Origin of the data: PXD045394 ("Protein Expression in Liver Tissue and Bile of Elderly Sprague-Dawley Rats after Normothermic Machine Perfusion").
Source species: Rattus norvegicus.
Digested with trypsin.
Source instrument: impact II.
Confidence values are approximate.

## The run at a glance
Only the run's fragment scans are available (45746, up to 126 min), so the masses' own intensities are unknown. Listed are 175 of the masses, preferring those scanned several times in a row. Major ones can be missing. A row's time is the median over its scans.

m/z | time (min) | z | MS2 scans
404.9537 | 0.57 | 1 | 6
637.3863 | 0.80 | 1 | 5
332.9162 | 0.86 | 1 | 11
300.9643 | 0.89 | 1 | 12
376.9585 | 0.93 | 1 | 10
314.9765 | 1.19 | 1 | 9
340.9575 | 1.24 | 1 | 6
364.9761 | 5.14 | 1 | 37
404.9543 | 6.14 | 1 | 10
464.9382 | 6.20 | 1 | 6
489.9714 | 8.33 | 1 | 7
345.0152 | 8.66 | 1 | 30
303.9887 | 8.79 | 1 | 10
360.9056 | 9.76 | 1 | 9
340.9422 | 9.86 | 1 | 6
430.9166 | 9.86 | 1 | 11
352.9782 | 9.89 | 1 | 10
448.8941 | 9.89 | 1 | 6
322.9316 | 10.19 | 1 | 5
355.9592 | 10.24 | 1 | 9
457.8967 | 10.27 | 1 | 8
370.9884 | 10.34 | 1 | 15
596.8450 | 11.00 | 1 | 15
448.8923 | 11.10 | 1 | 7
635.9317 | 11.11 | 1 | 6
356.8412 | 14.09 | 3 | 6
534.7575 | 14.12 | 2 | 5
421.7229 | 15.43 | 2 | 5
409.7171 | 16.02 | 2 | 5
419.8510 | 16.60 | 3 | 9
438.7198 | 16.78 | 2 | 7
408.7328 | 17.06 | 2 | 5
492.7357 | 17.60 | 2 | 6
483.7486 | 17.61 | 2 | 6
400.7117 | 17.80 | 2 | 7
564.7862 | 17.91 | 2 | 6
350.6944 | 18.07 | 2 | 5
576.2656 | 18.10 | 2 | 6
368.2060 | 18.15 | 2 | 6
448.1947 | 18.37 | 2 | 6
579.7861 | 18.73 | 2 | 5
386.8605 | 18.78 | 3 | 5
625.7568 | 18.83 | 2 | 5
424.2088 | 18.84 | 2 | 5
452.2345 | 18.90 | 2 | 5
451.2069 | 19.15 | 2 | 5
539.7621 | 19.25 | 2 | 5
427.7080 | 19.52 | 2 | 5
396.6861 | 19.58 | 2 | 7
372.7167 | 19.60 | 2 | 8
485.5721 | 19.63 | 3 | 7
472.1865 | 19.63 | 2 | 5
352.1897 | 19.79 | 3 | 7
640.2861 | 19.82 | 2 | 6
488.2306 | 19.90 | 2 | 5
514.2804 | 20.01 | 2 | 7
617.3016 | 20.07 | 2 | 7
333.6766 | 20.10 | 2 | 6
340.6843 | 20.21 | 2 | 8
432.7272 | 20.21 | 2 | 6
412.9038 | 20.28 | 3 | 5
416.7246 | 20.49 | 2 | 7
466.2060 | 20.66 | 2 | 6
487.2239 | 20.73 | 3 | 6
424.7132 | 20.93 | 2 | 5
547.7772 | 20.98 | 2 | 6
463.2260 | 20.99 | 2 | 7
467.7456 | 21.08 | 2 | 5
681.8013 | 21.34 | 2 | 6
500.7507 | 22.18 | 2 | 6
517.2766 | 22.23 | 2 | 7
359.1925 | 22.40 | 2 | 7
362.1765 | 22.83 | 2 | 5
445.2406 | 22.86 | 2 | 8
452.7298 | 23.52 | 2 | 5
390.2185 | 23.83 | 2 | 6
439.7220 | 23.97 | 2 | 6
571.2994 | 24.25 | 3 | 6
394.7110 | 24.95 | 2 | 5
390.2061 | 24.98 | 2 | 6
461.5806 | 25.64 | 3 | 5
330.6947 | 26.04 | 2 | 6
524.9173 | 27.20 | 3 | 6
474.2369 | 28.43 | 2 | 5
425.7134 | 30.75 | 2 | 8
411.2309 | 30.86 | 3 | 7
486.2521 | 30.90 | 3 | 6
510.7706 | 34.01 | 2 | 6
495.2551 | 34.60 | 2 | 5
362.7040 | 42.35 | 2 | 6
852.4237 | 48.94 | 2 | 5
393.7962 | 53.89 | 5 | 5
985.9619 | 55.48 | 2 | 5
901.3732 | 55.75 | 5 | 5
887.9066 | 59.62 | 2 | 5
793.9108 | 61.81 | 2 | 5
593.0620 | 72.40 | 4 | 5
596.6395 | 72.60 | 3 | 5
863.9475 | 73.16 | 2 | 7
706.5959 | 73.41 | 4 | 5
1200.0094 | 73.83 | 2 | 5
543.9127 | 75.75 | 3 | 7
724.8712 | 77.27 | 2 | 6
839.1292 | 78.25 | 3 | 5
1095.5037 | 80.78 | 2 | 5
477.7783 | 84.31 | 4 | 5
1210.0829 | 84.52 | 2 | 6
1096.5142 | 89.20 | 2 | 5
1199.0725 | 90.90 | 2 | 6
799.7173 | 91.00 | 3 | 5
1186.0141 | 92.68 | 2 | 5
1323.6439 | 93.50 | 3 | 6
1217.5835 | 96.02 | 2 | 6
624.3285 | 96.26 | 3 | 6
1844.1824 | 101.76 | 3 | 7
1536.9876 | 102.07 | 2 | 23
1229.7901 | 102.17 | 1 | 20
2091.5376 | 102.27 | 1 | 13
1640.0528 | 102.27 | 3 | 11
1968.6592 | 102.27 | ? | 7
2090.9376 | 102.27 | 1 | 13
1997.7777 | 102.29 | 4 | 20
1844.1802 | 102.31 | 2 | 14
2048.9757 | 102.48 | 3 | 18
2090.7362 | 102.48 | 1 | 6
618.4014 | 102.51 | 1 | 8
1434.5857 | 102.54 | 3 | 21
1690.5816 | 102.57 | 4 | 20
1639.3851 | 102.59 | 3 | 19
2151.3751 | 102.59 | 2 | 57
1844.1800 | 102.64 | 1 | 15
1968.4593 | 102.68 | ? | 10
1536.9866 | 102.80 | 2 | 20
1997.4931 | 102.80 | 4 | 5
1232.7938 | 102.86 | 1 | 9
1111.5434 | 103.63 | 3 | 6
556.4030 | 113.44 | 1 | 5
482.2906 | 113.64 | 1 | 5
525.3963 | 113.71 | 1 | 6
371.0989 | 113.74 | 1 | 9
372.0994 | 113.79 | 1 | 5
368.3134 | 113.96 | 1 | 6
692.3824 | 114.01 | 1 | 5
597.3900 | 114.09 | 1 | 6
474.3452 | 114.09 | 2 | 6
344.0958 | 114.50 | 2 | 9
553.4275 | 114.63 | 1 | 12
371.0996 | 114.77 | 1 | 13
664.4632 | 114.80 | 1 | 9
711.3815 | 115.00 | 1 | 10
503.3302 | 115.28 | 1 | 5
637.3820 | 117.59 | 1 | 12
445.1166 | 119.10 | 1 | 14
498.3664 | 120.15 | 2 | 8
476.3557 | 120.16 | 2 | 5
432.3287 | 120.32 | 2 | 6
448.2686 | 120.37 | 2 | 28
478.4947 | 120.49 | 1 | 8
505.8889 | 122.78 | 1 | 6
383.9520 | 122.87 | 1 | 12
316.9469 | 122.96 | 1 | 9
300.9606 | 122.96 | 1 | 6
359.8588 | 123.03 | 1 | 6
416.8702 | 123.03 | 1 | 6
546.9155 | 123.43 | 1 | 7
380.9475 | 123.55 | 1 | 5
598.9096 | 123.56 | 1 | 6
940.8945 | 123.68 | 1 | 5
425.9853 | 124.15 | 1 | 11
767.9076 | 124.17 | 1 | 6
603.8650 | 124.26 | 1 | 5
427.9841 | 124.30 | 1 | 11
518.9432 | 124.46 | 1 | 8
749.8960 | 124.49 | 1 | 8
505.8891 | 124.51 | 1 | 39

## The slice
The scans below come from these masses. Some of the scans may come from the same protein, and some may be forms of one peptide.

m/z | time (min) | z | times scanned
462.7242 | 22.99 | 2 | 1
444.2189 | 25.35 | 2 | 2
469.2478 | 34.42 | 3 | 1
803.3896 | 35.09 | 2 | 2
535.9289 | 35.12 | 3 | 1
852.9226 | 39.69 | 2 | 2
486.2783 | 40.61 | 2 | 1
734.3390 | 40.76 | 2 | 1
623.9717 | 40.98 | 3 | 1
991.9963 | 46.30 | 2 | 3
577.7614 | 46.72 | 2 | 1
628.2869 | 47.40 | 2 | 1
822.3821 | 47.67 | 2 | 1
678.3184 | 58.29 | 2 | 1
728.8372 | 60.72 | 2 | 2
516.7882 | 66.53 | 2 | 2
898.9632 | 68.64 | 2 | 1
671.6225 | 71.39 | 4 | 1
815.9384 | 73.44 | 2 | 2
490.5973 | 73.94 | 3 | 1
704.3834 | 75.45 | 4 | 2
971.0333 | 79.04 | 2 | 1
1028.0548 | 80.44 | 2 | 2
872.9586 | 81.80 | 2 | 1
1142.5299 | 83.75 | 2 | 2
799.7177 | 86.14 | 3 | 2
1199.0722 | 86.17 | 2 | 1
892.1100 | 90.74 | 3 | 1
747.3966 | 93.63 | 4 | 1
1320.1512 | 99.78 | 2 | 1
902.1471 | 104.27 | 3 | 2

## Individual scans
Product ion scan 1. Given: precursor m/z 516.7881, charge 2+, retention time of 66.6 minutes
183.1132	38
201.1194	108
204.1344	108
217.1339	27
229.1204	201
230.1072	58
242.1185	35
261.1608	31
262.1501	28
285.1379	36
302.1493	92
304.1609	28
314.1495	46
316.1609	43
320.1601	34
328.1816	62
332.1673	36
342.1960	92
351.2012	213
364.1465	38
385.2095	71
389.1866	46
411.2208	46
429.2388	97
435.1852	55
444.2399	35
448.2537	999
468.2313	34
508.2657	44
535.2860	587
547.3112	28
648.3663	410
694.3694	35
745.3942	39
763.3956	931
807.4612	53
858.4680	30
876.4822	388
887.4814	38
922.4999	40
Peptide candidates: {"GVIDLSPFGK": "99%"}
Source protein: Dimethylglycine dehydrogenase, mitochondrial (Dmgdh, Q63342)
Fragment matches:
204.1344  y2
302.1493  internal PFG
351.2012  y3
385.2095  b4
448.2537  y4
535.2860  y5
648.3663  y6
745.3942  y7-H2O
763.3956  y7
858.4680  y8-H2O
876.4822  y8

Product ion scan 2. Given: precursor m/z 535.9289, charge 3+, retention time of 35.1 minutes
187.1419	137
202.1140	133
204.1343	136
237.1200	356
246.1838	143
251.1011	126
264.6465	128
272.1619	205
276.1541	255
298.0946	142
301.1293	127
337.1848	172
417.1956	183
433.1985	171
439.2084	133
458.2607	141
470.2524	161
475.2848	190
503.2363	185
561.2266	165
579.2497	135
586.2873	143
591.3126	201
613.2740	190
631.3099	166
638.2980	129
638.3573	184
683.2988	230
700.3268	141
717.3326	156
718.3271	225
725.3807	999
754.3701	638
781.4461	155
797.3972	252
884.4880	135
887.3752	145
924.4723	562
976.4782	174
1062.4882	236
Peptide candidates: {"IGNTTSGSYSYSIQK": "85%"}
Source protein: Dimethylglycine dehydrogenase, mitochondrial (Dmgdh, Q63342)
Fragment matches:
458.2607  y4-NH3
475.2848  y4
631.3099  b7
638.3573  y5
700.3268  b8-H2O
718.3271  b8
725.3807  y6

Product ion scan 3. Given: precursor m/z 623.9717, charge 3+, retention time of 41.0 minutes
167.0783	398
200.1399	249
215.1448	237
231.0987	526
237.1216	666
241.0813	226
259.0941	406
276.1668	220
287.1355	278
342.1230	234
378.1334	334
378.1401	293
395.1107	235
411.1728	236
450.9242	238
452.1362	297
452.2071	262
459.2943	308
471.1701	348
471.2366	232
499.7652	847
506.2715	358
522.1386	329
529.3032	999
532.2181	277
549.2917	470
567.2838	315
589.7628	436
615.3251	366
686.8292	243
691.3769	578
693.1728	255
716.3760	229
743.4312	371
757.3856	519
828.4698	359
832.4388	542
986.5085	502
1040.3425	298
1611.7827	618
Peptide candidates: {"EEETGQVVGFHQPGSIR": "90%"}
Source protein: Dimethylglycine dehydrogenase, mitochondrial (Dmgdh, Q63342)
Fragment matches:
231.0987  a2
241.0813  b2-H2O
259.0941  b2
287.1355  internal TGQ
471.1701  b4-H2O
499.7652  y9++
529.3032  y5
549.2917  y10++
691.3769  y13++

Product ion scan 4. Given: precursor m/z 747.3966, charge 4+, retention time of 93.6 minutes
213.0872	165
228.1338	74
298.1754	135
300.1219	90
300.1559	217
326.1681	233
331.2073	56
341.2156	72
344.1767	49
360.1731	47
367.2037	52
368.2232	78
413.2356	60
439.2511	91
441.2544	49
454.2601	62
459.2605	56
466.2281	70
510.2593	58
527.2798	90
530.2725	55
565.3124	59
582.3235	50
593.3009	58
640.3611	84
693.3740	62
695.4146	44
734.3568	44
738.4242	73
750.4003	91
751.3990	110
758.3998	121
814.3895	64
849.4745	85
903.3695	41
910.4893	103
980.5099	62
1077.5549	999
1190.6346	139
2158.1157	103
Peptide candidates: {"ADIINIVNGPITYSPDILPMVGPHQGVR": "99%"}
Source protein: Dimethylglycine dehydrogenase, mitochondrial (Dmgdh, Q63342)
Fragment matches:
213.0872  internal PD
228.1338  internal IN
300.1559  b3
326.1681  internal PDI
331.2073  y3
341.2156  internal IIN
413.2356  b4
439.2511  internal PDIL
441.2544  y4-H2O
459.2605  y4
510.2593  b5-NH3
527.2798  b5
640.3611  b6
693.3740  y6
750.4003  y7
758.3998  y14++
849.4745  y8
910.4893  b9
980.5099  y9
1077.5549  y10
1190.6346  y11

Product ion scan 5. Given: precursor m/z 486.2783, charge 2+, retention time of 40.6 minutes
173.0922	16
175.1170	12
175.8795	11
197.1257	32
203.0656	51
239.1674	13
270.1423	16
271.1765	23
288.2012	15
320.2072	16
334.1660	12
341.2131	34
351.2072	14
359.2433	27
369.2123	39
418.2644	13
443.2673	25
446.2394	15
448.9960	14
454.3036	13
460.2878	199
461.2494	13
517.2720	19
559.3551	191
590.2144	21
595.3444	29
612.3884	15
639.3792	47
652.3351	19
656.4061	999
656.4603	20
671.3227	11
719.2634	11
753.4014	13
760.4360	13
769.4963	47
Peptide candidates: {"SDIPVTAIR": "99%"}
Source protein: Dimethylglycine dehydrogenase, mitochondrial (Dmgdh, Q63342)
Fragment matches:
173.0922  internal TA
175.1170  y1
203.0656  b2
271.1765  y2-NH3
288.2012  y2
359.2433  y3
369.2123  internal PVTA
443.2673  y4-NH3
460.2878  y4
559.3551  y5
639.3792  y6-NH3
656.4061  y6
769.4963  y7

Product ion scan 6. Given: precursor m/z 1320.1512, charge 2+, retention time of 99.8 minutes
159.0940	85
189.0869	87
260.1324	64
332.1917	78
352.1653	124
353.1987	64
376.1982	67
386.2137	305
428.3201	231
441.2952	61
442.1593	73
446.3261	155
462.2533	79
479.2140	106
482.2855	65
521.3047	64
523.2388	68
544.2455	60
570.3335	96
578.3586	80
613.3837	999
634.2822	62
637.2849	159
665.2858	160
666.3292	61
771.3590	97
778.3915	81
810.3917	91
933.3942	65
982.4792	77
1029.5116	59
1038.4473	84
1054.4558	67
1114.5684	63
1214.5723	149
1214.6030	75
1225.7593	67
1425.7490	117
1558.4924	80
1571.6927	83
Peptide candidates: {"YLSDWILHGEPPFDLIELDPNR": "60%"}
Source protein: Dimethylglycine dehydrogenase, mitochondrial (Dmgdh, Q63342), if the peptide is right
Fragment matches:
159.0940  W immonium
386.2137  y3
479.2140  b4
665.2858  b5
778.3915  b6
1214.5723  b10
1214.6030  y10-NH3
1425.7490  y12

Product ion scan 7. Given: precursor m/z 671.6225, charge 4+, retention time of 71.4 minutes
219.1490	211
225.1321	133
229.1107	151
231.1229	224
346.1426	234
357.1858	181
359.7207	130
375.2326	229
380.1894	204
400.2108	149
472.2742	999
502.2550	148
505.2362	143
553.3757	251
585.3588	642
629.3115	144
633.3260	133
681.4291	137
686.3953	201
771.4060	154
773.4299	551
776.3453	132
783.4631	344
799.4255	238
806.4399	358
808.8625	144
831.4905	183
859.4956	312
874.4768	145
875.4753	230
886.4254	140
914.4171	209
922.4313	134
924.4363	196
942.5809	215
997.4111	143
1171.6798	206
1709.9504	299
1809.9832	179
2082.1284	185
Peptide candidates: {"IGLDHPLIPVQHQYVVTSTIPEVK": "90%"}
Source protein: Dimethylglycine dehydrogenase, mitochondrial (Dmgdh, Q63342)
Fragment matches:
472.2742  y4
585.3588  y5
633.3260  b6
686.3953  y6
773.4299  y7
806.4399  b14++
859.4956  b8
874.4768  y8
1709.9504  y15-H2O
1809.9832  b16
2082.1284  b19-NH3

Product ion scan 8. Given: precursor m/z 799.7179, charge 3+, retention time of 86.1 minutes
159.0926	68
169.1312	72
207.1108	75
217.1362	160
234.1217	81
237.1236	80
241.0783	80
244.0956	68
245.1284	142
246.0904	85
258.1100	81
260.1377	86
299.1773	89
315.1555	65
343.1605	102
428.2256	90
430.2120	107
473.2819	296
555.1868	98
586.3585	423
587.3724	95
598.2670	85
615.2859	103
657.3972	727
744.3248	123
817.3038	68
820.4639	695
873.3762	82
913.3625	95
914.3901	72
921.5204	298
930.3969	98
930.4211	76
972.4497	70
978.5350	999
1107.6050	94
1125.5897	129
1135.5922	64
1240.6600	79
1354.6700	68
Peptide candidates: {"IMNAGQEEGIDNFGTYALNALR": "99%"}
Source protein: Dimethylglycine dehydrogenase, mitochondrial (Dmgdh, Q63342)
Fragment matches:
217.1362  a2
245.1284  b2
246.0904  internal MN
343.1605  internal IDN
430.2120  b4
473.2819  y4
586.3585  y5
598.2670  b6-NH3
615.2859  b6
657.3972  y6
744.3248  b7
820.4639  y7
873.3762  b8
913.3625  b9-NH3
921.5204  y8
930.3969  b9
978.5350  y9
1107.6050  y10-H2O
1125.5897  y10
1354.6700  y12

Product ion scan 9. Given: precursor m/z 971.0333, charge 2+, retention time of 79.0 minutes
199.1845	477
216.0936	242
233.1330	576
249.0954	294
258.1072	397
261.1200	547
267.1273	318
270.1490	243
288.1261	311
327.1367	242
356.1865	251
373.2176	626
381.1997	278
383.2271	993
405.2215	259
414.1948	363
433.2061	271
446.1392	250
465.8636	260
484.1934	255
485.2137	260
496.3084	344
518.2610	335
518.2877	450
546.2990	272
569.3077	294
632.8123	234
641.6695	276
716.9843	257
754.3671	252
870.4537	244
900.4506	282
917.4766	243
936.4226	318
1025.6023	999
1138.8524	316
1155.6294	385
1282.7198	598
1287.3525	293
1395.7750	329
Peptide candidates: {"YPATIIQEPLVLTEPTR": "55%"}
Source protein: Dimethylglycine dehydrogenase, mitochondrial (Dmgdh, Q63342), if the peptide is right
Fragment matches:
233.1330  a2
261.1200  b2
356.1865  y3-NH3
373.2176  y3
383.2271  internal PATI
433.2061  b4
496.3084  internal PATII
546.2990  b5
569.3077  y10-NH3++
1025.6023  y9
1282.7198  y11
1395.7750  y12

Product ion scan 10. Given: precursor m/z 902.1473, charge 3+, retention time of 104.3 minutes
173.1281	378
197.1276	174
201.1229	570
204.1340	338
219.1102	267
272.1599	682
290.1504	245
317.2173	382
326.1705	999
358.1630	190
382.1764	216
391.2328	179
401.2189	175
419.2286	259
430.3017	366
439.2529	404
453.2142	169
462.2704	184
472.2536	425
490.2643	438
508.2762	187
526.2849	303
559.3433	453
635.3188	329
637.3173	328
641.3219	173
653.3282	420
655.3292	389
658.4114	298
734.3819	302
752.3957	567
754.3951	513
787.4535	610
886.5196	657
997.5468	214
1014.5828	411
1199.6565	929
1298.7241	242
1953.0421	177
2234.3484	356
Peptide candidates: {"SLAFAYVPVELSEVGQQVEVELLGK": "99%"}
Source protein: Dimethylglycine dehydrogenase, mitochondrial (Dmgdh, Q63342)
Fragment matches:
173.1281  a2
197.1276  internal VP
201.1229  b2
204.1340  y2
219.1102  internal AF
272.1599  b3
290.1504  internal AFA
317.2173  y3
326.1705  internal PVE
382.1764  internal FAY
391.2328  a4
401.2189  b4-H2O
419.2286  b4
430.3017  y4
439.2529  internal PVEL
453.2142  internal AFAY
462.2704  a5
472.2536  b5-H2O
490.2643  b5
526.2849  internal PVELS
559.3433  y5
635.3188  b6-H2O
653.3282  b6
655.3292  internal PVELSE
658.4114  y6
734.3819  b7-H2O
752.3957  b7
787.4535  y7
886.5196  y8
997.5468  y9-NH3
1014.5828  y9
1199.6565  y11
1298.7241  y12
1953.0421  y18

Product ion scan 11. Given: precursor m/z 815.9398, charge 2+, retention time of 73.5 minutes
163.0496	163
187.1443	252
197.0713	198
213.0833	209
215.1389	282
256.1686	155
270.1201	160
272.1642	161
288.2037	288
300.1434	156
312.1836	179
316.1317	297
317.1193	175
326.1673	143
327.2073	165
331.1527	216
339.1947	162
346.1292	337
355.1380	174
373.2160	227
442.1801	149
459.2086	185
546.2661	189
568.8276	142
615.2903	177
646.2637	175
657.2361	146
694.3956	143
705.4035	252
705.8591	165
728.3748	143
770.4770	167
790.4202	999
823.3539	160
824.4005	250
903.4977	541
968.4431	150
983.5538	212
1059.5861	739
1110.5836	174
Peptide candidates: {"ITDELGVLGVAGPYAR": "85%"}
Source protein: Dimethylglycine dehydrogenase, mitochondrial (Dmgdh, Q63342)
Fragment matches:
187.1443  a2
215.1389  b2
459.2086  b4
546.2661  y5-NH3
728.3748  b7
790.4202  y8
903.4977  y9
1059.5861  y11

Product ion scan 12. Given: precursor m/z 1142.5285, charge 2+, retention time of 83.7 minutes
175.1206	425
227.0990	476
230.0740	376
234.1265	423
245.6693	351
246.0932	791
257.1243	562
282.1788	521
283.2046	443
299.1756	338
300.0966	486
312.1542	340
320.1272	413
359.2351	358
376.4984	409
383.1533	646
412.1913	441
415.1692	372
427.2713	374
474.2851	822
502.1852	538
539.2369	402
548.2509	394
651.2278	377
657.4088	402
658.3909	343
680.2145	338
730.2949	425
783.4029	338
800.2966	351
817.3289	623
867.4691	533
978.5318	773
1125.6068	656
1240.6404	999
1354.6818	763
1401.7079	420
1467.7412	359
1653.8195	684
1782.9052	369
Relative to scan 8, this peptide measures about 113.09 Da lighter. Shared peaks include scan 8's y6, y9, y10 and y12.
Peptide candidates: {"MNAGQEEGIDNFGTYALNALR": "90%"}
Source protein: Dimethylglycine dehydrogenase, mitochondrial (Dmgdh, Q63342)
Fragment matches:
175.1206  y1
246.0932  b2
257.1243  internal AGQ
300.0966  b3-NH3
359.2351  y3
657.4088  y6
800.2966  b8-NH3
817.3289  b8
978.5318  y9
1125.6068  y10
1354.6818  y12
1467.7412  y13
1653.8195  y15

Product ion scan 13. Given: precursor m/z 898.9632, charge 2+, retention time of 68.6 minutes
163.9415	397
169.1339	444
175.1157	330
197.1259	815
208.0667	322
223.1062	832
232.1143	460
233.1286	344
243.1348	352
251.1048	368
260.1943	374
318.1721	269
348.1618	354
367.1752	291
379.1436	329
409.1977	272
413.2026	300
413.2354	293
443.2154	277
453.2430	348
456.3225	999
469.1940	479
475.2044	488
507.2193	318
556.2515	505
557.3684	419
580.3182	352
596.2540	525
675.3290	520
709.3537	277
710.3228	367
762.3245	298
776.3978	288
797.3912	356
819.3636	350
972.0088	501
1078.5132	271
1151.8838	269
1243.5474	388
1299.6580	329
Peptide candidates: {"ITEHVEAAMEMVPVLK": "90%"}
Source protein: Dimethylglycine dehydrogenase, mitochondrial (Dmgdh, Q63342)
Fragment matches:
197.1259  b2-H2O
260.1943  y2
456.3225  y4
556.2515  b10++
580.3182  b5
709.3537  b6
1299.6580  y12-NH3

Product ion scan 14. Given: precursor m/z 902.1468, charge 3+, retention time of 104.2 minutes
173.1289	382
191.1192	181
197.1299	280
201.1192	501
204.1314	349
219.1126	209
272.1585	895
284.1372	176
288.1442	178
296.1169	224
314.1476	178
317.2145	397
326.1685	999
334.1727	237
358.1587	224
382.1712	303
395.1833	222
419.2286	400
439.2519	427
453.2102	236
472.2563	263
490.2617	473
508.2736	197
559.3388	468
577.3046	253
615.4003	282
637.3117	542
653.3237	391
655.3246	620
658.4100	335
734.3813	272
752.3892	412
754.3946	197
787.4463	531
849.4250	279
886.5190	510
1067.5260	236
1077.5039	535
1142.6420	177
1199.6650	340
Same precursor as scan 10 and at about the same time. Recurring here: scan 10's b7, y2, y3, y5, y6, y7, y8 and y11.
Peptide candidates: {"SLAFAYVPVELSEVGQQVEVELLGK": "99%"}
Source protein: Dimethylglycine dehydrogenase, mitochondrial (Dmgdh, Q63342)
Fragment matches:
173.1289  a2
201.1192  b2
204.1314  y2
219.1126  internal AF
272.1585  b3
317.2145  y3
326.1685  internal PVE
334.1727  internal AYV
358.1587  internal EVE
382.1712  internal FAY
419.2286  b4
439.2519  internal PVEL
453.2102  internal AFAY
472.2563  b5-H2O
490.2617  b5
559.3388  y5
653.3237  b6
655.3246  internal PVELSE
658.4100  y6
734.3813  b7-H2O
752.3892  b7
787.4463  y7
886.5190  y8
1142.6420  y10
1199.6650  y11

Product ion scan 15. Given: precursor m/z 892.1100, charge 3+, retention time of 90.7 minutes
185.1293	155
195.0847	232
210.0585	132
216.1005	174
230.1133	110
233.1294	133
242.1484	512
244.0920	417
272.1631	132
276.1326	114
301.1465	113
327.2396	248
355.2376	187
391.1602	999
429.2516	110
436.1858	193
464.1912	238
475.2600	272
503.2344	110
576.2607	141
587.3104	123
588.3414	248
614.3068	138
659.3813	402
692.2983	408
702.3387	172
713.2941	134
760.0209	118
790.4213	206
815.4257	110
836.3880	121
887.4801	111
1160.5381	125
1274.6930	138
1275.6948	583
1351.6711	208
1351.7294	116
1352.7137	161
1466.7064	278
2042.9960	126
Peptide candidates: {"LAGLYNPGDGHIDPYSLTMALATGAR": "90%"}
Source protein: Dimethylglycine dehydrogenase, mitochondrial (Dmgdh, Q63342)
Fragment matches:
185.1293  b2
230.1133  internal ATG
242.1484  b3
327.2396  a4
355.2376  b4
475.2600  y5
588.3414  y6
659.3813  y7
702.3387  b14-NH3++
790.4213  y8
1160.5381  y22++
1351.7294  y13
1466.7064  y14
2042.9960  y20

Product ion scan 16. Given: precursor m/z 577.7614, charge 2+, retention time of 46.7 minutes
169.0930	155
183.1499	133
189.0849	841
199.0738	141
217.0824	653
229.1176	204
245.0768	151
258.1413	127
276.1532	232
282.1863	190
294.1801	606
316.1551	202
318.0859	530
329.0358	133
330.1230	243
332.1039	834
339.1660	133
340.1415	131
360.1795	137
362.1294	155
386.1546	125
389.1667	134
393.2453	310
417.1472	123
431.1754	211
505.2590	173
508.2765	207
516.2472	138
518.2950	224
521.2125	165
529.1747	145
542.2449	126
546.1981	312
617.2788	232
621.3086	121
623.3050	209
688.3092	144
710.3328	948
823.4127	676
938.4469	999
Peptide candidates: {"SEDLSDDVFK": "99%"}
Source protein: Dimethylglycine dehydrogenase, mitochondrial (Dmgdh, Q63342)
Fragment matches:
189.0849  a2
199.0738  b2-H2O
217.0824  b2
229.1176  internal DL
245.0768  internal ED
294.1801  y2
332.1039  b3
393.2453  y3
431.1754  internal DLSD
508.2765  y4
623.3050  y5
710.3328  y6
823.4127  y7
938.4469  y8

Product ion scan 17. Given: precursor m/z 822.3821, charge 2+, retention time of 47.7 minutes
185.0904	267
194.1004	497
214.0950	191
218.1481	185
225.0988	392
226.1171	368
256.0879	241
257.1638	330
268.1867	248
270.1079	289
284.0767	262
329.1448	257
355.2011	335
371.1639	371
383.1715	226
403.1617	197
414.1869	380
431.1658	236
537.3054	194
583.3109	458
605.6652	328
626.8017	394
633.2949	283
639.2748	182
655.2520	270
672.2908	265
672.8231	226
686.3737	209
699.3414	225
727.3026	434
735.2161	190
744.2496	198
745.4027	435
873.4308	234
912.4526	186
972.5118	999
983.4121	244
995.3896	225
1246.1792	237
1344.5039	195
Peptide candidates: {"PDGTWDVETPQGSVR": "55%"}
Source protein: Dimethylglycine dehydrogenase, mitochondrial (Dmgdh, Q63342), if the peptide is right
Fragment matches:
185.0904  a2
257.1638  y2-NH3
270.1079  b3
873.4308  y8
972.5118  y9
983.4121  b9-H2O

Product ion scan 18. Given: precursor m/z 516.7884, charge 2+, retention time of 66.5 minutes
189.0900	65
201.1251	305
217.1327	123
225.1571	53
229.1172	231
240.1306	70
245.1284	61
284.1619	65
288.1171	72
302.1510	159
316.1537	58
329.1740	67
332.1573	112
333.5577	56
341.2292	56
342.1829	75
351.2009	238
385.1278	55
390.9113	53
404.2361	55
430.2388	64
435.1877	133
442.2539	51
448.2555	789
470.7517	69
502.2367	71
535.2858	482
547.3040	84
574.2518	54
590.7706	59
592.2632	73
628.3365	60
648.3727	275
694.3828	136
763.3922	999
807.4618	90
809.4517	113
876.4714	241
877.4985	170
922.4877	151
Same precursor as scan 1 and at about the same time. The peaks in common include scan 1's y3, y4, y5, y6, y7 and y8.
Peptide candidates: {"GVIDLSPFGK": "99%"}
Source protein: Dimethylglycine dehydrogenase, mitochondrial (Dmgdh, Q63342)
Fragment matches:
217.1327  internal PF-CO
229.1172  internal ID
245.1284  internal PF
302.1510  internal PFG
332.1573  internal SPF
351.2009  y3
430.2388  y8-NH3++
448.2555  y4
535.2858  y5
648.3727  y6
763.3922  y7
876.4714  y8

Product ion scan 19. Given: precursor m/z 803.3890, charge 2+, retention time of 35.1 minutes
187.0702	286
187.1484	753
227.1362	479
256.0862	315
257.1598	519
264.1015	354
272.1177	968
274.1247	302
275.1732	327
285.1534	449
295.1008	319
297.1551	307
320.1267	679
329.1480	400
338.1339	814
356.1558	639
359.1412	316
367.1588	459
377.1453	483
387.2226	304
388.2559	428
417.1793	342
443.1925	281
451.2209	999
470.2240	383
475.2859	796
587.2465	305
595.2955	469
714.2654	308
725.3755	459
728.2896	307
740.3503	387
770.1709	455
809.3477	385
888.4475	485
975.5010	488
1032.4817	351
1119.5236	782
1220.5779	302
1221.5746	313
Peptide candidates: {"IGNTTSGSYSYSIQK": "99%"}
Source protein: Dimethylglycine dehydrogenase, mitochondrial (Dmgdh, Q63342)
Fragment matches:
257.1598  a3
275.1732  y2
285.1534  b3
338.1339  internal SYS
388.2559  y3
451.2209  internal SYSI
470.2240  b5-NH3
475.2859  y4
725.3755  y6
888.4475  y7
1032.4817  y9
1119.5236  y10
1220.5779  y11
1221.5746  y11 isotope

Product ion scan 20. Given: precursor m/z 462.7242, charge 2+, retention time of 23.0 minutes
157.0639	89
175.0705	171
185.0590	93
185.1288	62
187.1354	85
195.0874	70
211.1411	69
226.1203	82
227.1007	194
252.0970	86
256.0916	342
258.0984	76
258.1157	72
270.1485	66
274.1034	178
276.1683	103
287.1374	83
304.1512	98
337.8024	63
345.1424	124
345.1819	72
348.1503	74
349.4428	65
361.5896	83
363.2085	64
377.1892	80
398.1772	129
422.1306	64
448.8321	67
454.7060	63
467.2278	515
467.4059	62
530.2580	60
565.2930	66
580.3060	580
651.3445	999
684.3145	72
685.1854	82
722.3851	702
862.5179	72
Peptide candidates: {"DSAALYER": "99%"}
Source protein: Dimethylglycine dehydrogenase, mitochondrial (Dmgdh, Q63342)
Fragment matches:
175.0705  a2
185.0590  b2-H2O
185.1288  internal AL
256.0916  b3-H2O
274.1034  b3
287.1374  y2-NH3
345.1424  b4
467.2278  y3
580.3060  y4
651.3445  y5
722.3851  y6

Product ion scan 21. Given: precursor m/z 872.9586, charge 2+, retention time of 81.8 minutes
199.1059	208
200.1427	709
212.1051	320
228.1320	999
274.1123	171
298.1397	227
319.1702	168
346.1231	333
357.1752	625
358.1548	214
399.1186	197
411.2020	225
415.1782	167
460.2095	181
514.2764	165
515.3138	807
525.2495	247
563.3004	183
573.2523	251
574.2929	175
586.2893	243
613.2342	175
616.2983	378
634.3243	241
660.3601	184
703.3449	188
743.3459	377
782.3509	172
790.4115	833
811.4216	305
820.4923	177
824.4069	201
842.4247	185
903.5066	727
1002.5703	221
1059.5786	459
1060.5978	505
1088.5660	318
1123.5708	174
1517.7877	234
Relative to scan 11, this peptide measures about 114.04 Da heavier. Recurring here: scan 11's y8, y9 and y11. Shifted by that mass: scan 11's b4 to 573.2523 (b5 here), b7 to 842.4247 (b8 here).
Peptide candidates: {"NITDELGVLGVAGPYAR": "99%"}
Source protein: Dimethylglycine dehydrogenase, mitochondrial (Dmgdh, Q63342)
Fragment matches:
200.1427  a2
228.1320  b2
346.1231  internal TDE
415.1782  internal DELG
563.3004  y5
573.2523  b5
634.3243  y6
743.3459  b7
790.4115  y8
824.4069  b8-H2O
842.4247  b8
903.5066  y9
1002.5703  y10
1059.5786  y11
1517.7877  y15

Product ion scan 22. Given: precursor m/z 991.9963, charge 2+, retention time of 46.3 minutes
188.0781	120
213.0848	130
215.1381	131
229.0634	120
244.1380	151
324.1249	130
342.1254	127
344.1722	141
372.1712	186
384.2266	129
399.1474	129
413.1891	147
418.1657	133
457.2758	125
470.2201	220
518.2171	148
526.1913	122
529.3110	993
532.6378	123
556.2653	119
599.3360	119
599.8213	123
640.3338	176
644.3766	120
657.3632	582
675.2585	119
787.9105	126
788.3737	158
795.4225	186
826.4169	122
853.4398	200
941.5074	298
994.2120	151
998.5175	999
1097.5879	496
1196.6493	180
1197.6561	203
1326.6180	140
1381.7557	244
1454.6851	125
Peptide candidates: {"LEEETGQVVGFHQPGSIR": "90%"}
Source protein: Dimethylglycine dehydrogenase, mitochondrial (Dmgdh, Q63342)
Fragment matches:
215.1381  a2
372.1712  b3
384.2266  internal GQVV
529.3110  y5
640.3338  y6-NH3
657.3632  y6
941.5074  y8
998.5175  y9
1097.5879  y10
1196.6493  y11
1197.6561  y11 isotope
1326.6180  b12
1381.7557  y13
1454.6851  b13

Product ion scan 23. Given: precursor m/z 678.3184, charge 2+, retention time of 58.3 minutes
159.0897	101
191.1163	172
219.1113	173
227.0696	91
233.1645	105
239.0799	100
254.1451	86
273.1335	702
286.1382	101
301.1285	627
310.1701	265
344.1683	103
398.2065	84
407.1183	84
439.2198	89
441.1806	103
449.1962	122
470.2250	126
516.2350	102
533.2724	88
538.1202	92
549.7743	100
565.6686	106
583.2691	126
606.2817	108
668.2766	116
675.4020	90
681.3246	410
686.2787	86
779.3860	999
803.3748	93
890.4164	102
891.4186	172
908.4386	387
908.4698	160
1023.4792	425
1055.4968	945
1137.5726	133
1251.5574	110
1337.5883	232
Peptide candidates: {"NWFEPVGSEYK": "99%"}
Source protein: a variant or close relative of Dimethylglycine dehydrogenase, mitochondrial (Dmgdh, Q63342)
Fragment matches:
159.0897  W immonium
273.1335  a2
301.1285  b2
310.1701  y2
439.2198  y3
470.2250  internal PVGSE
583.2691  y5
779.3860  y7
890.4164  y8-H2O
891.4186  y8-NH3
908.4386  y8
1055.4968  y9

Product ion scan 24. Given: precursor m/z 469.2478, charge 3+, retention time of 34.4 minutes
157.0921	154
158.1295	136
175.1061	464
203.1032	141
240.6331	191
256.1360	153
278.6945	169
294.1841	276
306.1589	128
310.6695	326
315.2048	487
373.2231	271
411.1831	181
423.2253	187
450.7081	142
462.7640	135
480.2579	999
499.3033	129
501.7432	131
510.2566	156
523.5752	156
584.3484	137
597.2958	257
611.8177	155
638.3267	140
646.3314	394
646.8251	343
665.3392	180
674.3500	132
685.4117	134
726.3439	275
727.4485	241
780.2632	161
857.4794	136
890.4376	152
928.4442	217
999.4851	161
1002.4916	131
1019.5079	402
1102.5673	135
Peptide candidates: {"LATTPERVDEFK": "90%"}
Source protein: Dimethylglycine dehydrogenase, mitochondrial (Dmgdh, Q63342)
Fragment matches:
294.1841  y2
423.2253  y3
501.7432  y8-NH3++
510.2566  y8++
597.2958  internal PERVD
638.3267  y11-NH3++
646.8251  y11++
726.3439  internal PERVDE
1002.4916  y8-NH3
1019.5079  y8
1102.5673  y9-H2O

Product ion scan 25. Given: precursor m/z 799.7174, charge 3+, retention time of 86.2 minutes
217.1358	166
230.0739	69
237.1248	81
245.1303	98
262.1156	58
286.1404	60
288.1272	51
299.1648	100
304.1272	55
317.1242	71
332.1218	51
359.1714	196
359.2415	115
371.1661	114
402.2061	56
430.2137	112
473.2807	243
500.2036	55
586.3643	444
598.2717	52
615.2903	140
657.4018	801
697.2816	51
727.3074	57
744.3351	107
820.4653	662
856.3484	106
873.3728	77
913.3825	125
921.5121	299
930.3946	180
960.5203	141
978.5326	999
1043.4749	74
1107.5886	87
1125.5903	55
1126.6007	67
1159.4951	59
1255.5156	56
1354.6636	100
Same precursor as scan 8 and at about the same time. Shared peaks include that scan's y4, y5, y6, y7, y8, y9, y10 and y12.
Peptide candidates: {"IMNAGQEEGIDNFGTYALNALR": "99%"}
Source protein: Dimethylglycine dehydrogenase, mitochondrial (Dmgdh, Q63342)
Fragment matches:
217.1358  a2
230.0739  internal DN
245.1303  b2
262.1156  internal NF
286.1404  internal GID
317.1242  internal MNA
359.1714  b3
359.2415  y3
371.1661  internal NAGQ
430.2137  b4
473.2807  y4
586.3643  y5
615.2903  b6
657.4018  y6
727.3074  b7-NH3
744.3351  b7
820.4653  y7
856.3484  b8-NH3
873.3728  b8
921.5121  y8
930.3946  b9
960.5203  y9-H2O
978.5326  y9
1043.4749  b10
1107.5886  y10-H2O
1125.5903  y10
1126.6007  y10 isotope
1255.5156  b12-NH3
1354.6636  y12

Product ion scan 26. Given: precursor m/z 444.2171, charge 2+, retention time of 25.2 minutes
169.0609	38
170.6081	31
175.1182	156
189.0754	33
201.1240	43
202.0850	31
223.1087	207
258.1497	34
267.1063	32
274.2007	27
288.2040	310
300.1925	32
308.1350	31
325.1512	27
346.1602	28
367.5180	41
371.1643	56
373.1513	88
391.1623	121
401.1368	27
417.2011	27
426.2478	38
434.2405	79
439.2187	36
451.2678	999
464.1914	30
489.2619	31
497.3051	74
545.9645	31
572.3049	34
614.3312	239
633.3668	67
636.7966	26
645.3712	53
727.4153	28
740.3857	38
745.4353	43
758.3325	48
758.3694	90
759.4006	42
Peptide candidates: {"EGSYYLR": "99%"}
Source protein: Dimethylglycine dehydrogenase, mitochondrial (Dmgdh, Q63342)
Fragment matches:
169.0609  b2-H2O
175.1182  y1
288.2040  y2
434.2405  y3-NH3
451.2678  y3
614.3312  y4

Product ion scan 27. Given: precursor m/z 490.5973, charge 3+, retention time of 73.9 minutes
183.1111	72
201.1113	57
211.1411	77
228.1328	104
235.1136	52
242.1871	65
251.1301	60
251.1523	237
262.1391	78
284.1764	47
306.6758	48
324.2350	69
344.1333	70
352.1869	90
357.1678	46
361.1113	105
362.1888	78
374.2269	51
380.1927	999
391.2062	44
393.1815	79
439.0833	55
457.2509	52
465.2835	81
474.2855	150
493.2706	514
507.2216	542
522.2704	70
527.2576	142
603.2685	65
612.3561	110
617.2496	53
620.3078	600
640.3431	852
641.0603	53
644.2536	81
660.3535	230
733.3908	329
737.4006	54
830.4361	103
Peptide candidates: {"IHELFPLLNMDK": "99%"}
Source protein: Dimethylglycine dehydrogenase, mitochondrial (Dmgdh, Q63342)
Fragment matches:
228.1328  internal LN
251.1523  b2
262.1391  y2
362.1888  b3-H2O
380.1927  b3
393.1815  y3
465.2835  a4
493.2706  b4
507.2216  y4
527.2576  internal HELF
620.3078  y5
640.3431  b5
733.3908  y6
737.4006  b6
830.4361  y7

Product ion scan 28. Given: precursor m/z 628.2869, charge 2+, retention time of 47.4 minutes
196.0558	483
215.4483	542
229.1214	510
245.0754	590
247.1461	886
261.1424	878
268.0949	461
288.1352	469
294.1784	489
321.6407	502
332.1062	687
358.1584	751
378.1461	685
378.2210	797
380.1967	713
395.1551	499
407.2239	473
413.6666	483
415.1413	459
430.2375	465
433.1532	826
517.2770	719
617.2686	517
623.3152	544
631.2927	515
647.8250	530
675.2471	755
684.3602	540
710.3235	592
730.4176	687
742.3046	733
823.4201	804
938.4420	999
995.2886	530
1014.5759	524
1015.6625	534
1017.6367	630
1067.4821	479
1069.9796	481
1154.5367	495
Compared with scan 16, the neutral mass is about 101.05 Da heavier. Shared peaks include that scan's y2, y5, y6, y7 and y8. Moved by the same mass: that scan's b3 to 433.1532 (b4 here).
Peptide candidates: {"TSEDLSDDVFK": "99%"}
Source protein: Dimethylglycine dehydrogenase, mitochondrial (Dmgdh, Q63342)
Fragment matches:
294.1784  y2
332.1062  internal SED
358.1584  internal EDL
415.1413  b4-H2O
433.1532  b4
623.3152  y5
710.3235  y6
823.4201  y7
938.4420  y8
1067.4821  y9
1154.5367  y10

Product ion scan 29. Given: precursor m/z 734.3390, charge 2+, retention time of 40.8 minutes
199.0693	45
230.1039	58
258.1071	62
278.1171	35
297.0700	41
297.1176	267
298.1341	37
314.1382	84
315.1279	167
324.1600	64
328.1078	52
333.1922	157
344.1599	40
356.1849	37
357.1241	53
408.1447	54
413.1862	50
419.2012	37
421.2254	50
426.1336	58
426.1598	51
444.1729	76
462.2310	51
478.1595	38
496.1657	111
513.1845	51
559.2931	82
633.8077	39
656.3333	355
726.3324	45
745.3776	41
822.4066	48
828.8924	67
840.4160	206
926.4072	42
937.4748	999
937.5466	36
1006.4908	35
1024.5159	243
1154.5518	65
Peptide candidates: {"EGQESPPSPPEWK": "99%"}
Source protein: Dimethylglycine dehydrogenase, mitochondrial (Dmgdh, Q63342)
Fragment matches:
258.1071  internal QE
297.1176  b3-H2O
315.1279  b3
333.1922  y2
426.1598  b4-H2O
444.1729  b4
462.2310  y3
513.1845  b5-H2O
559.2931  y4
656.3333  y5
726.3324  y6-NH3
822.4066  y7-H2O
840.4160  y7
937.4748  y8
1006.4908  y9-H2O
1024.5159  y9

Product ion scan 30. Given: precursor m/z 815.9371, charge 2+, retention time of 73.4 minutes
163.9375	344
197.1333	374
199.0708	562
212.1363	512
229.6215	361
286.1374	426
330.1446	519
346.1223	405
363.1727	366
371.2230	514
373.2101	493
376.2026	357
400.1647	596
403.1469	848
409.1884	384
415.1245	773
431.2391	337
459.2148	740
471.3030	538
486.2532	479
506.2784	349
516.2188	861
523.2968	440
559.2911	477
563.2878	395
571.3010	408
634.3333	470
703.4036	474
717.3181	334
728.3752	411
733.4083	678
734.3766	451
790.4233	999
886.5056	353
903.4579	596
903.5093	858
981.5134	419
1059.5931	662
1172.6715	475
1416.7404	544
The same precursor as scan 11 and at about the same time. The peaks in common include scan 11's b4, b7, y8, y9 and y11.
Peptide candidates: {"ITDELGVLGVAGPYAR": "99%"}
Source protein: Dimethylglycine dehydrogenase, mitochondrial (Dmgdh, Q63342)
Fragment matches:
459.2148  b4
506.2784  y4
563.2878  y5
634.3333  y6
728.3752  b7
733.4083  y7
790.4233  y8
903.5093  y9
1059.5931  y11
1172.6715  y12
1416.7404  y14

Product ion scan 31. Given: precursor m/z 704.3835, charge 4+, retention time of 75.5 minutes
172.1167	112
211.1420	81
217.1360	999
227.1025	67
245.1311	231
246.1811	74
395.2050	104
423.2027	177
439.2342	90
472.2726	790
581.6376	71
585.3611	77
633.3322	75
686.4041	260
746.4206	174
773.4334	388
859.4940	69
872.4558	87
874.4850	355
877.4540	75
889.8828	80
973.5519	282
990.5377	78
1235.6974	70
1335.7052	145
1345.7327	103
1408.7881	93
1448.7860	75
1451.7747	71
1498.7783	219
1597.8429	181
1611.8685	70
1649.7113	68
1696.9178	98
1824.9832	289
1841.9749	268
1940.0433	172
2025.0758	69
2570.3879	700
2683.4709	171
Against scan 7, this peptide measures about 131.04 Da heavier. Recurring here: that scan's y4, y5, y6, y7 and y8. Shifted by that mass: that scan's b8 to 990.5377 (b9 here).
Peptide candidates: {"MIGLDHPLIPVQHQYVVTSTIPEVK": "99%"}
Source protein: Dimethylglycine dehydrogenase, mitochondrial (Dmgdh, Q63342)
Fragment matches:
211.1420  internal PL
217.1360  a2
227.1025  internal PE
245.1311  b2
246.1811  y2
439.2342  b8++
472.2726  y4
581.6376  b15+++
585.3611  y5
686.4041  y6
773.4334  y7
874.4850  y8
877.4540  b8
973.5519  y9
990.5377  b9
1235.6974  y11
1345.7327  y12-H2O
1451.7747  b13
1824.9832  y16
1841.9749  b16
2025.0758  b18-NH3
2570.3879  y23
2683.4709  y24

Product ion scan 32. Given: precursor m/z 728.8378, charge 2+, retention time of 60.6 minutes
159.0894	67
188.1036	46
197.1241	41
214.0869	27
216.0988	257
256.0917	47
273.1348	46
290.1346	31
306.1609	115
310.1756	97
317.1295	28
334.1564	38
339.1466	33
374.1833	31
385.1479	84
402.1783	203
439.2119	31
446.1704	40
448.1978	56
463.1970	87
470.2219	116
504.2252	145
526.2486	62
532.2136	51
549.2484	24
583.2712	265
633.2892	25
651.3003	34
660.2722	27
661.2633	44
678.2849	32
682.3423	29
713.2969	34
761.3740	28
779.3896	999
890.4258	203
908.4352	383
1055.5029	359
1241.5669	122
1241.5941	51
Relative to scan 23, the neutral mass is about 101.04 Da heavier. Shared peaks include that scan's y2, y3, y5, y7, y8 and y9.
Peptide candidates: {"TNWFEPVGSEYK": "99%"}
Source protein: a variant or close relative of Dimethylglycine dehydrogenase, mitochondrial (Dmgdh, Q63342)
Fragment matches:
159.0894  W immonium
188.1036  a2
216.0988  b2
306.1609  internal WF-CO
310.1756  y2
334.1564  internal WF
374.1833  a3
385.1479  b3-NH3
402.1783  b3
439.2119  y3
448.1978  internal NWF
463.1970  internal WFE
470.2219  internal PVGSE
526.2486  y4
532.2136  b4-NH3
549.2484  b4
583.2712  y5
633.2892  internal PVGSEY
660.2722  b5-H2O
661.2633  b5-NH3
678.2849  b5
682.3423  y6
761.3740  y7-H2O
779.3896  y7
890.4258  y8-H2O
908.4352  y8
1055.5029  y9
1241.5941  y10

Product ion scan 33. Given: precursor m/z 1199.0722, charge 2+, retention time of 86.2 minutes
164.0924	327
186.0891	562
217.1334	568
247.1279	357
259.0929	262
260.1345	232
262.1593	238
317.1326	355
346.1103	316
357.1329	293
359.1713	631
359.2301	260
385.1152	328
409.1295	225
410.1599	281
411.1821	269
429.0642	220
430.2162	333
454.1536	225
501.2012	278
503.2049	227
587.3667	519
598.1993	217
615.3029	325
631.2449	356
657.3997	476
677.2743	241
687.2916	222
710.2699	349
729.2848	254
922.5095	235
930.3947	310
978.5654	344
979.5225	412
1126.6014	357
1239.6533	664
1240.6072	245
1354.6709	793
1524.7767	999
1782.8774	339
Same neutral mass as scan 25, in a different charge state and at about the same time. Shared peaks include scan 25's b3, b4, b6, b9, y6 and y12.
Peptide candidates: {"IMNAGQEEGIDNFGTYALNALR": "90%"}
Source protein: Dimethylglycine dehydrogenase, mitochondrial (Dmgdh, Q63342)
Fragment matches:
217.1334  a2
359.1713  b3
430.2162  b4
615.3029  b6
657.3997  y6
930.3947  b9
1239.6533  y11
1354.6709  y12
1524.7767  y14
1782.8774  y16

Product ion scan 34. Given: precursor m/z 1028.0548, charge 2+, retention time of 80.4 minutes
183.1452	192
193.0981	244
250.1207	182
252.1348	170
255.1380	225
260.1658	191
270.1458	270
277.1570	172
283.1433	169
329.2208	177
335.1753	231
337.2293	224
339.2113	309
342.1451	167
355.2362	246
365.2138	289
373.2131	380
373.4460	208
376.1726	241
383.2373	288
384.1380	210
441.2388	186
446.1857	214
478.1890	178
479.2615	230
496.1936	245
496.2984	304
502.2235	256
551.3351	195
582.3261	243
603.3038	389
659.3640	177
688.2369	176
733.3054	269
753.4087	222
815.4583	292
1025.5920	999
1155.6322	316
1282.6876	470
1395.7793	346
Peptide candidates: {"NYPATIIQEPLVLTEPTR": "90%"}
Source protein: Dimethylglycine dehydrogenase, mitochondrial (Dmgdh, Q63342)
Fragment matches:
250.1207  a2
373.2131  y3
603.3038  y5
815.4583  y7
1025.5920  y9
1282.6876  y11
1395.7793  y12

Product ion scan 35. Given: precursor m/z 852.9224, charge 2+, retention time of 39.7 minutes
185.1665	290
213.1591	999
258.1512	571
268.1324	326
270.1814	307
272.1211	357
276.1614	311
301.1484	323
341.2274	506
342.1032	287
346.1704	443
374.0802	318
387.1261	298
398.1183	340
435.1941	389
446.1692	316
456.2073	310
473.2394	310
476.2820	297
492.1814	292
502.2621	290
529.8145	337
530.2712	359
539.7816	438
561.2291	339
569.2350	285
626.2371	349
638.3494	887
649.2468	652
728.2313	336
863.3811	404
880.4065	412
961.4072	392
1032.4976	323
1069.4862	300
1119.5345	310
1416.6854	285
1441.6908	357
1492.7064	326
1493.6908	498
Peptide candidates: {"VIGNTTSGSYSYSIQK": "90%"}
Source protein: Dimethylglycine dehydrogenase, mitochondrial (Dmgdh, Q63342)
Fragment matches:
185.1665  a2
213.1591  b2
270.1814  b3
638.3494  y5
1032.4976  y9
1119.5345  y10
1492.7064  y14

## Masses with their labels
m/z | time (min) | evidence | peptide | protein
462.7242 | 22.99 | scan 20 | DSAALYER | Dmgdh
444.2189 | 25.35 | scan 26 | EGSYYLR | Dmgdh
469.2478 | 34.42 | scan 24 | LATTPERVDEFK | Dmgdh
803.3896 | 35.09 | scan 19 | IGNTTSGSYSYSIQK | Dmgdh
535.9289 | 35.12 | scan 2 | IGNTTSGSYSYSIQK | Dmgdh
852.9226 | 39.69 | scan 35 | VIGNTTSGSYSYSIQK | Dmgdh
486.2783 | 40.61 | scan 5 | SDIPVTAIR | Dmgdh
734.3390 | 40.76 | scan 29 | EGQESPPSPPEWK | Dmgdh
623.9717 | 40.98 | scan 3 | EEETGQVVGFHQPGSIR | Dmgdh
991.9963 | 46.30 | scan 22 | LEEETGQVVGFHQPGSIR | Dmgdh
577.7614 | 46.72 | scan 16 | SEDLSDDVFK | Dmgdh
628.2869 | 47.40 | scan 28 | TSEDLSDDVFK | Dmgdh
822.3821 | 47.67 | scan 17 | PDGTWDVETPQGSVR (uncertain) | Dmgdh, if the peptide is right
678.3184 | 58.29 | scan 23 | NWFEPVGSEYK | a variant or close relative of Dmgdh
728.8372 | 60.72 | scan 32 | TNWFEPVGSEYK | a variant or close relative of Dmgdh
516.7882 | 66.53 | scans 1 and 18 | GVIDLSPFGK | Dmgdh
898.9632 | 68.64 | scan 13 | ITEHVEAAMEMVPVLK | Dmgdh
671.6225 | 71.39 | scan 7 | IGLDHPLIPVQHQYVVTSTIPEVK | Dmgdh
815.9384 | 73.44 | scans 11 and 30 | ITDELGVLGVAGPYAR | Dmgdh
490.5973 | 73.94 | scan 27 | IHELFPLLNMDK | Dmgdh
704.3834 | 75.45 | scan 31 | MIGLDHPLIPVQHQYVVTSTIPEVK | Dmgdh
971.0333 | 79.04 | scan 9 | YPATIIQEPLVLTEPTR (uncertain) | Dmgdh, if the peptide is right
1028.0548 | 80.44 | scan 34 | NYPATIIQEPLVLTEPTR | Dmgdh
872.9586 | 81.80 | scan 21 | NITDELGVLGVAGPYAR | Dmgdh
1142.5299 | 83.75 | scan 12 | MNAGQEEGIDNFGTYALNALR | Dmgdh
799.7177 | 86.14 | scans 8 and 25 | IMNAGQEEGIDNFGTYALNALR | Dmgdh
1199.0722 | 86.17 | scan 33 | IMNAGQEEGIDNFGTYALNALR | Dmgdh
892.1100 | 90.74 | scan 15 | LAGLYNPGDGHIDPYSLTMALATGAR | Dmgdh
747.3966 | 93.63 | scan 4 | ADIINIVNGPITYSPDILPMVGPHQGVR | Dmgdh
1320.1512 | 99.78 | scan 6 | YLSDWILHGEPPFDLIELDPNR (uncertain) | Dmgdh, if the peptide is right
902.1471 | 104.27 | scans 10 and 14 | SLAFAYVPVELSEVGQQVEVELLGK | Dmgdh

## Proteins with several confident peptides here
- Scans 1, 2, 3, 4, 5, 7, 8, 10, 11, 12, 13, 14, 15, 16, 18, 19, 20, 21, 22, 23, 24, 25, 26, 27, 28, 29, 30, 31, 32, 33, 34 and 35: 26 peptides of Dimethylglycine dehydrogenase, mitochondrial (Dmgdh, Q63342) or of its close relatives. Scans 6, 9 and 17 may belong here too.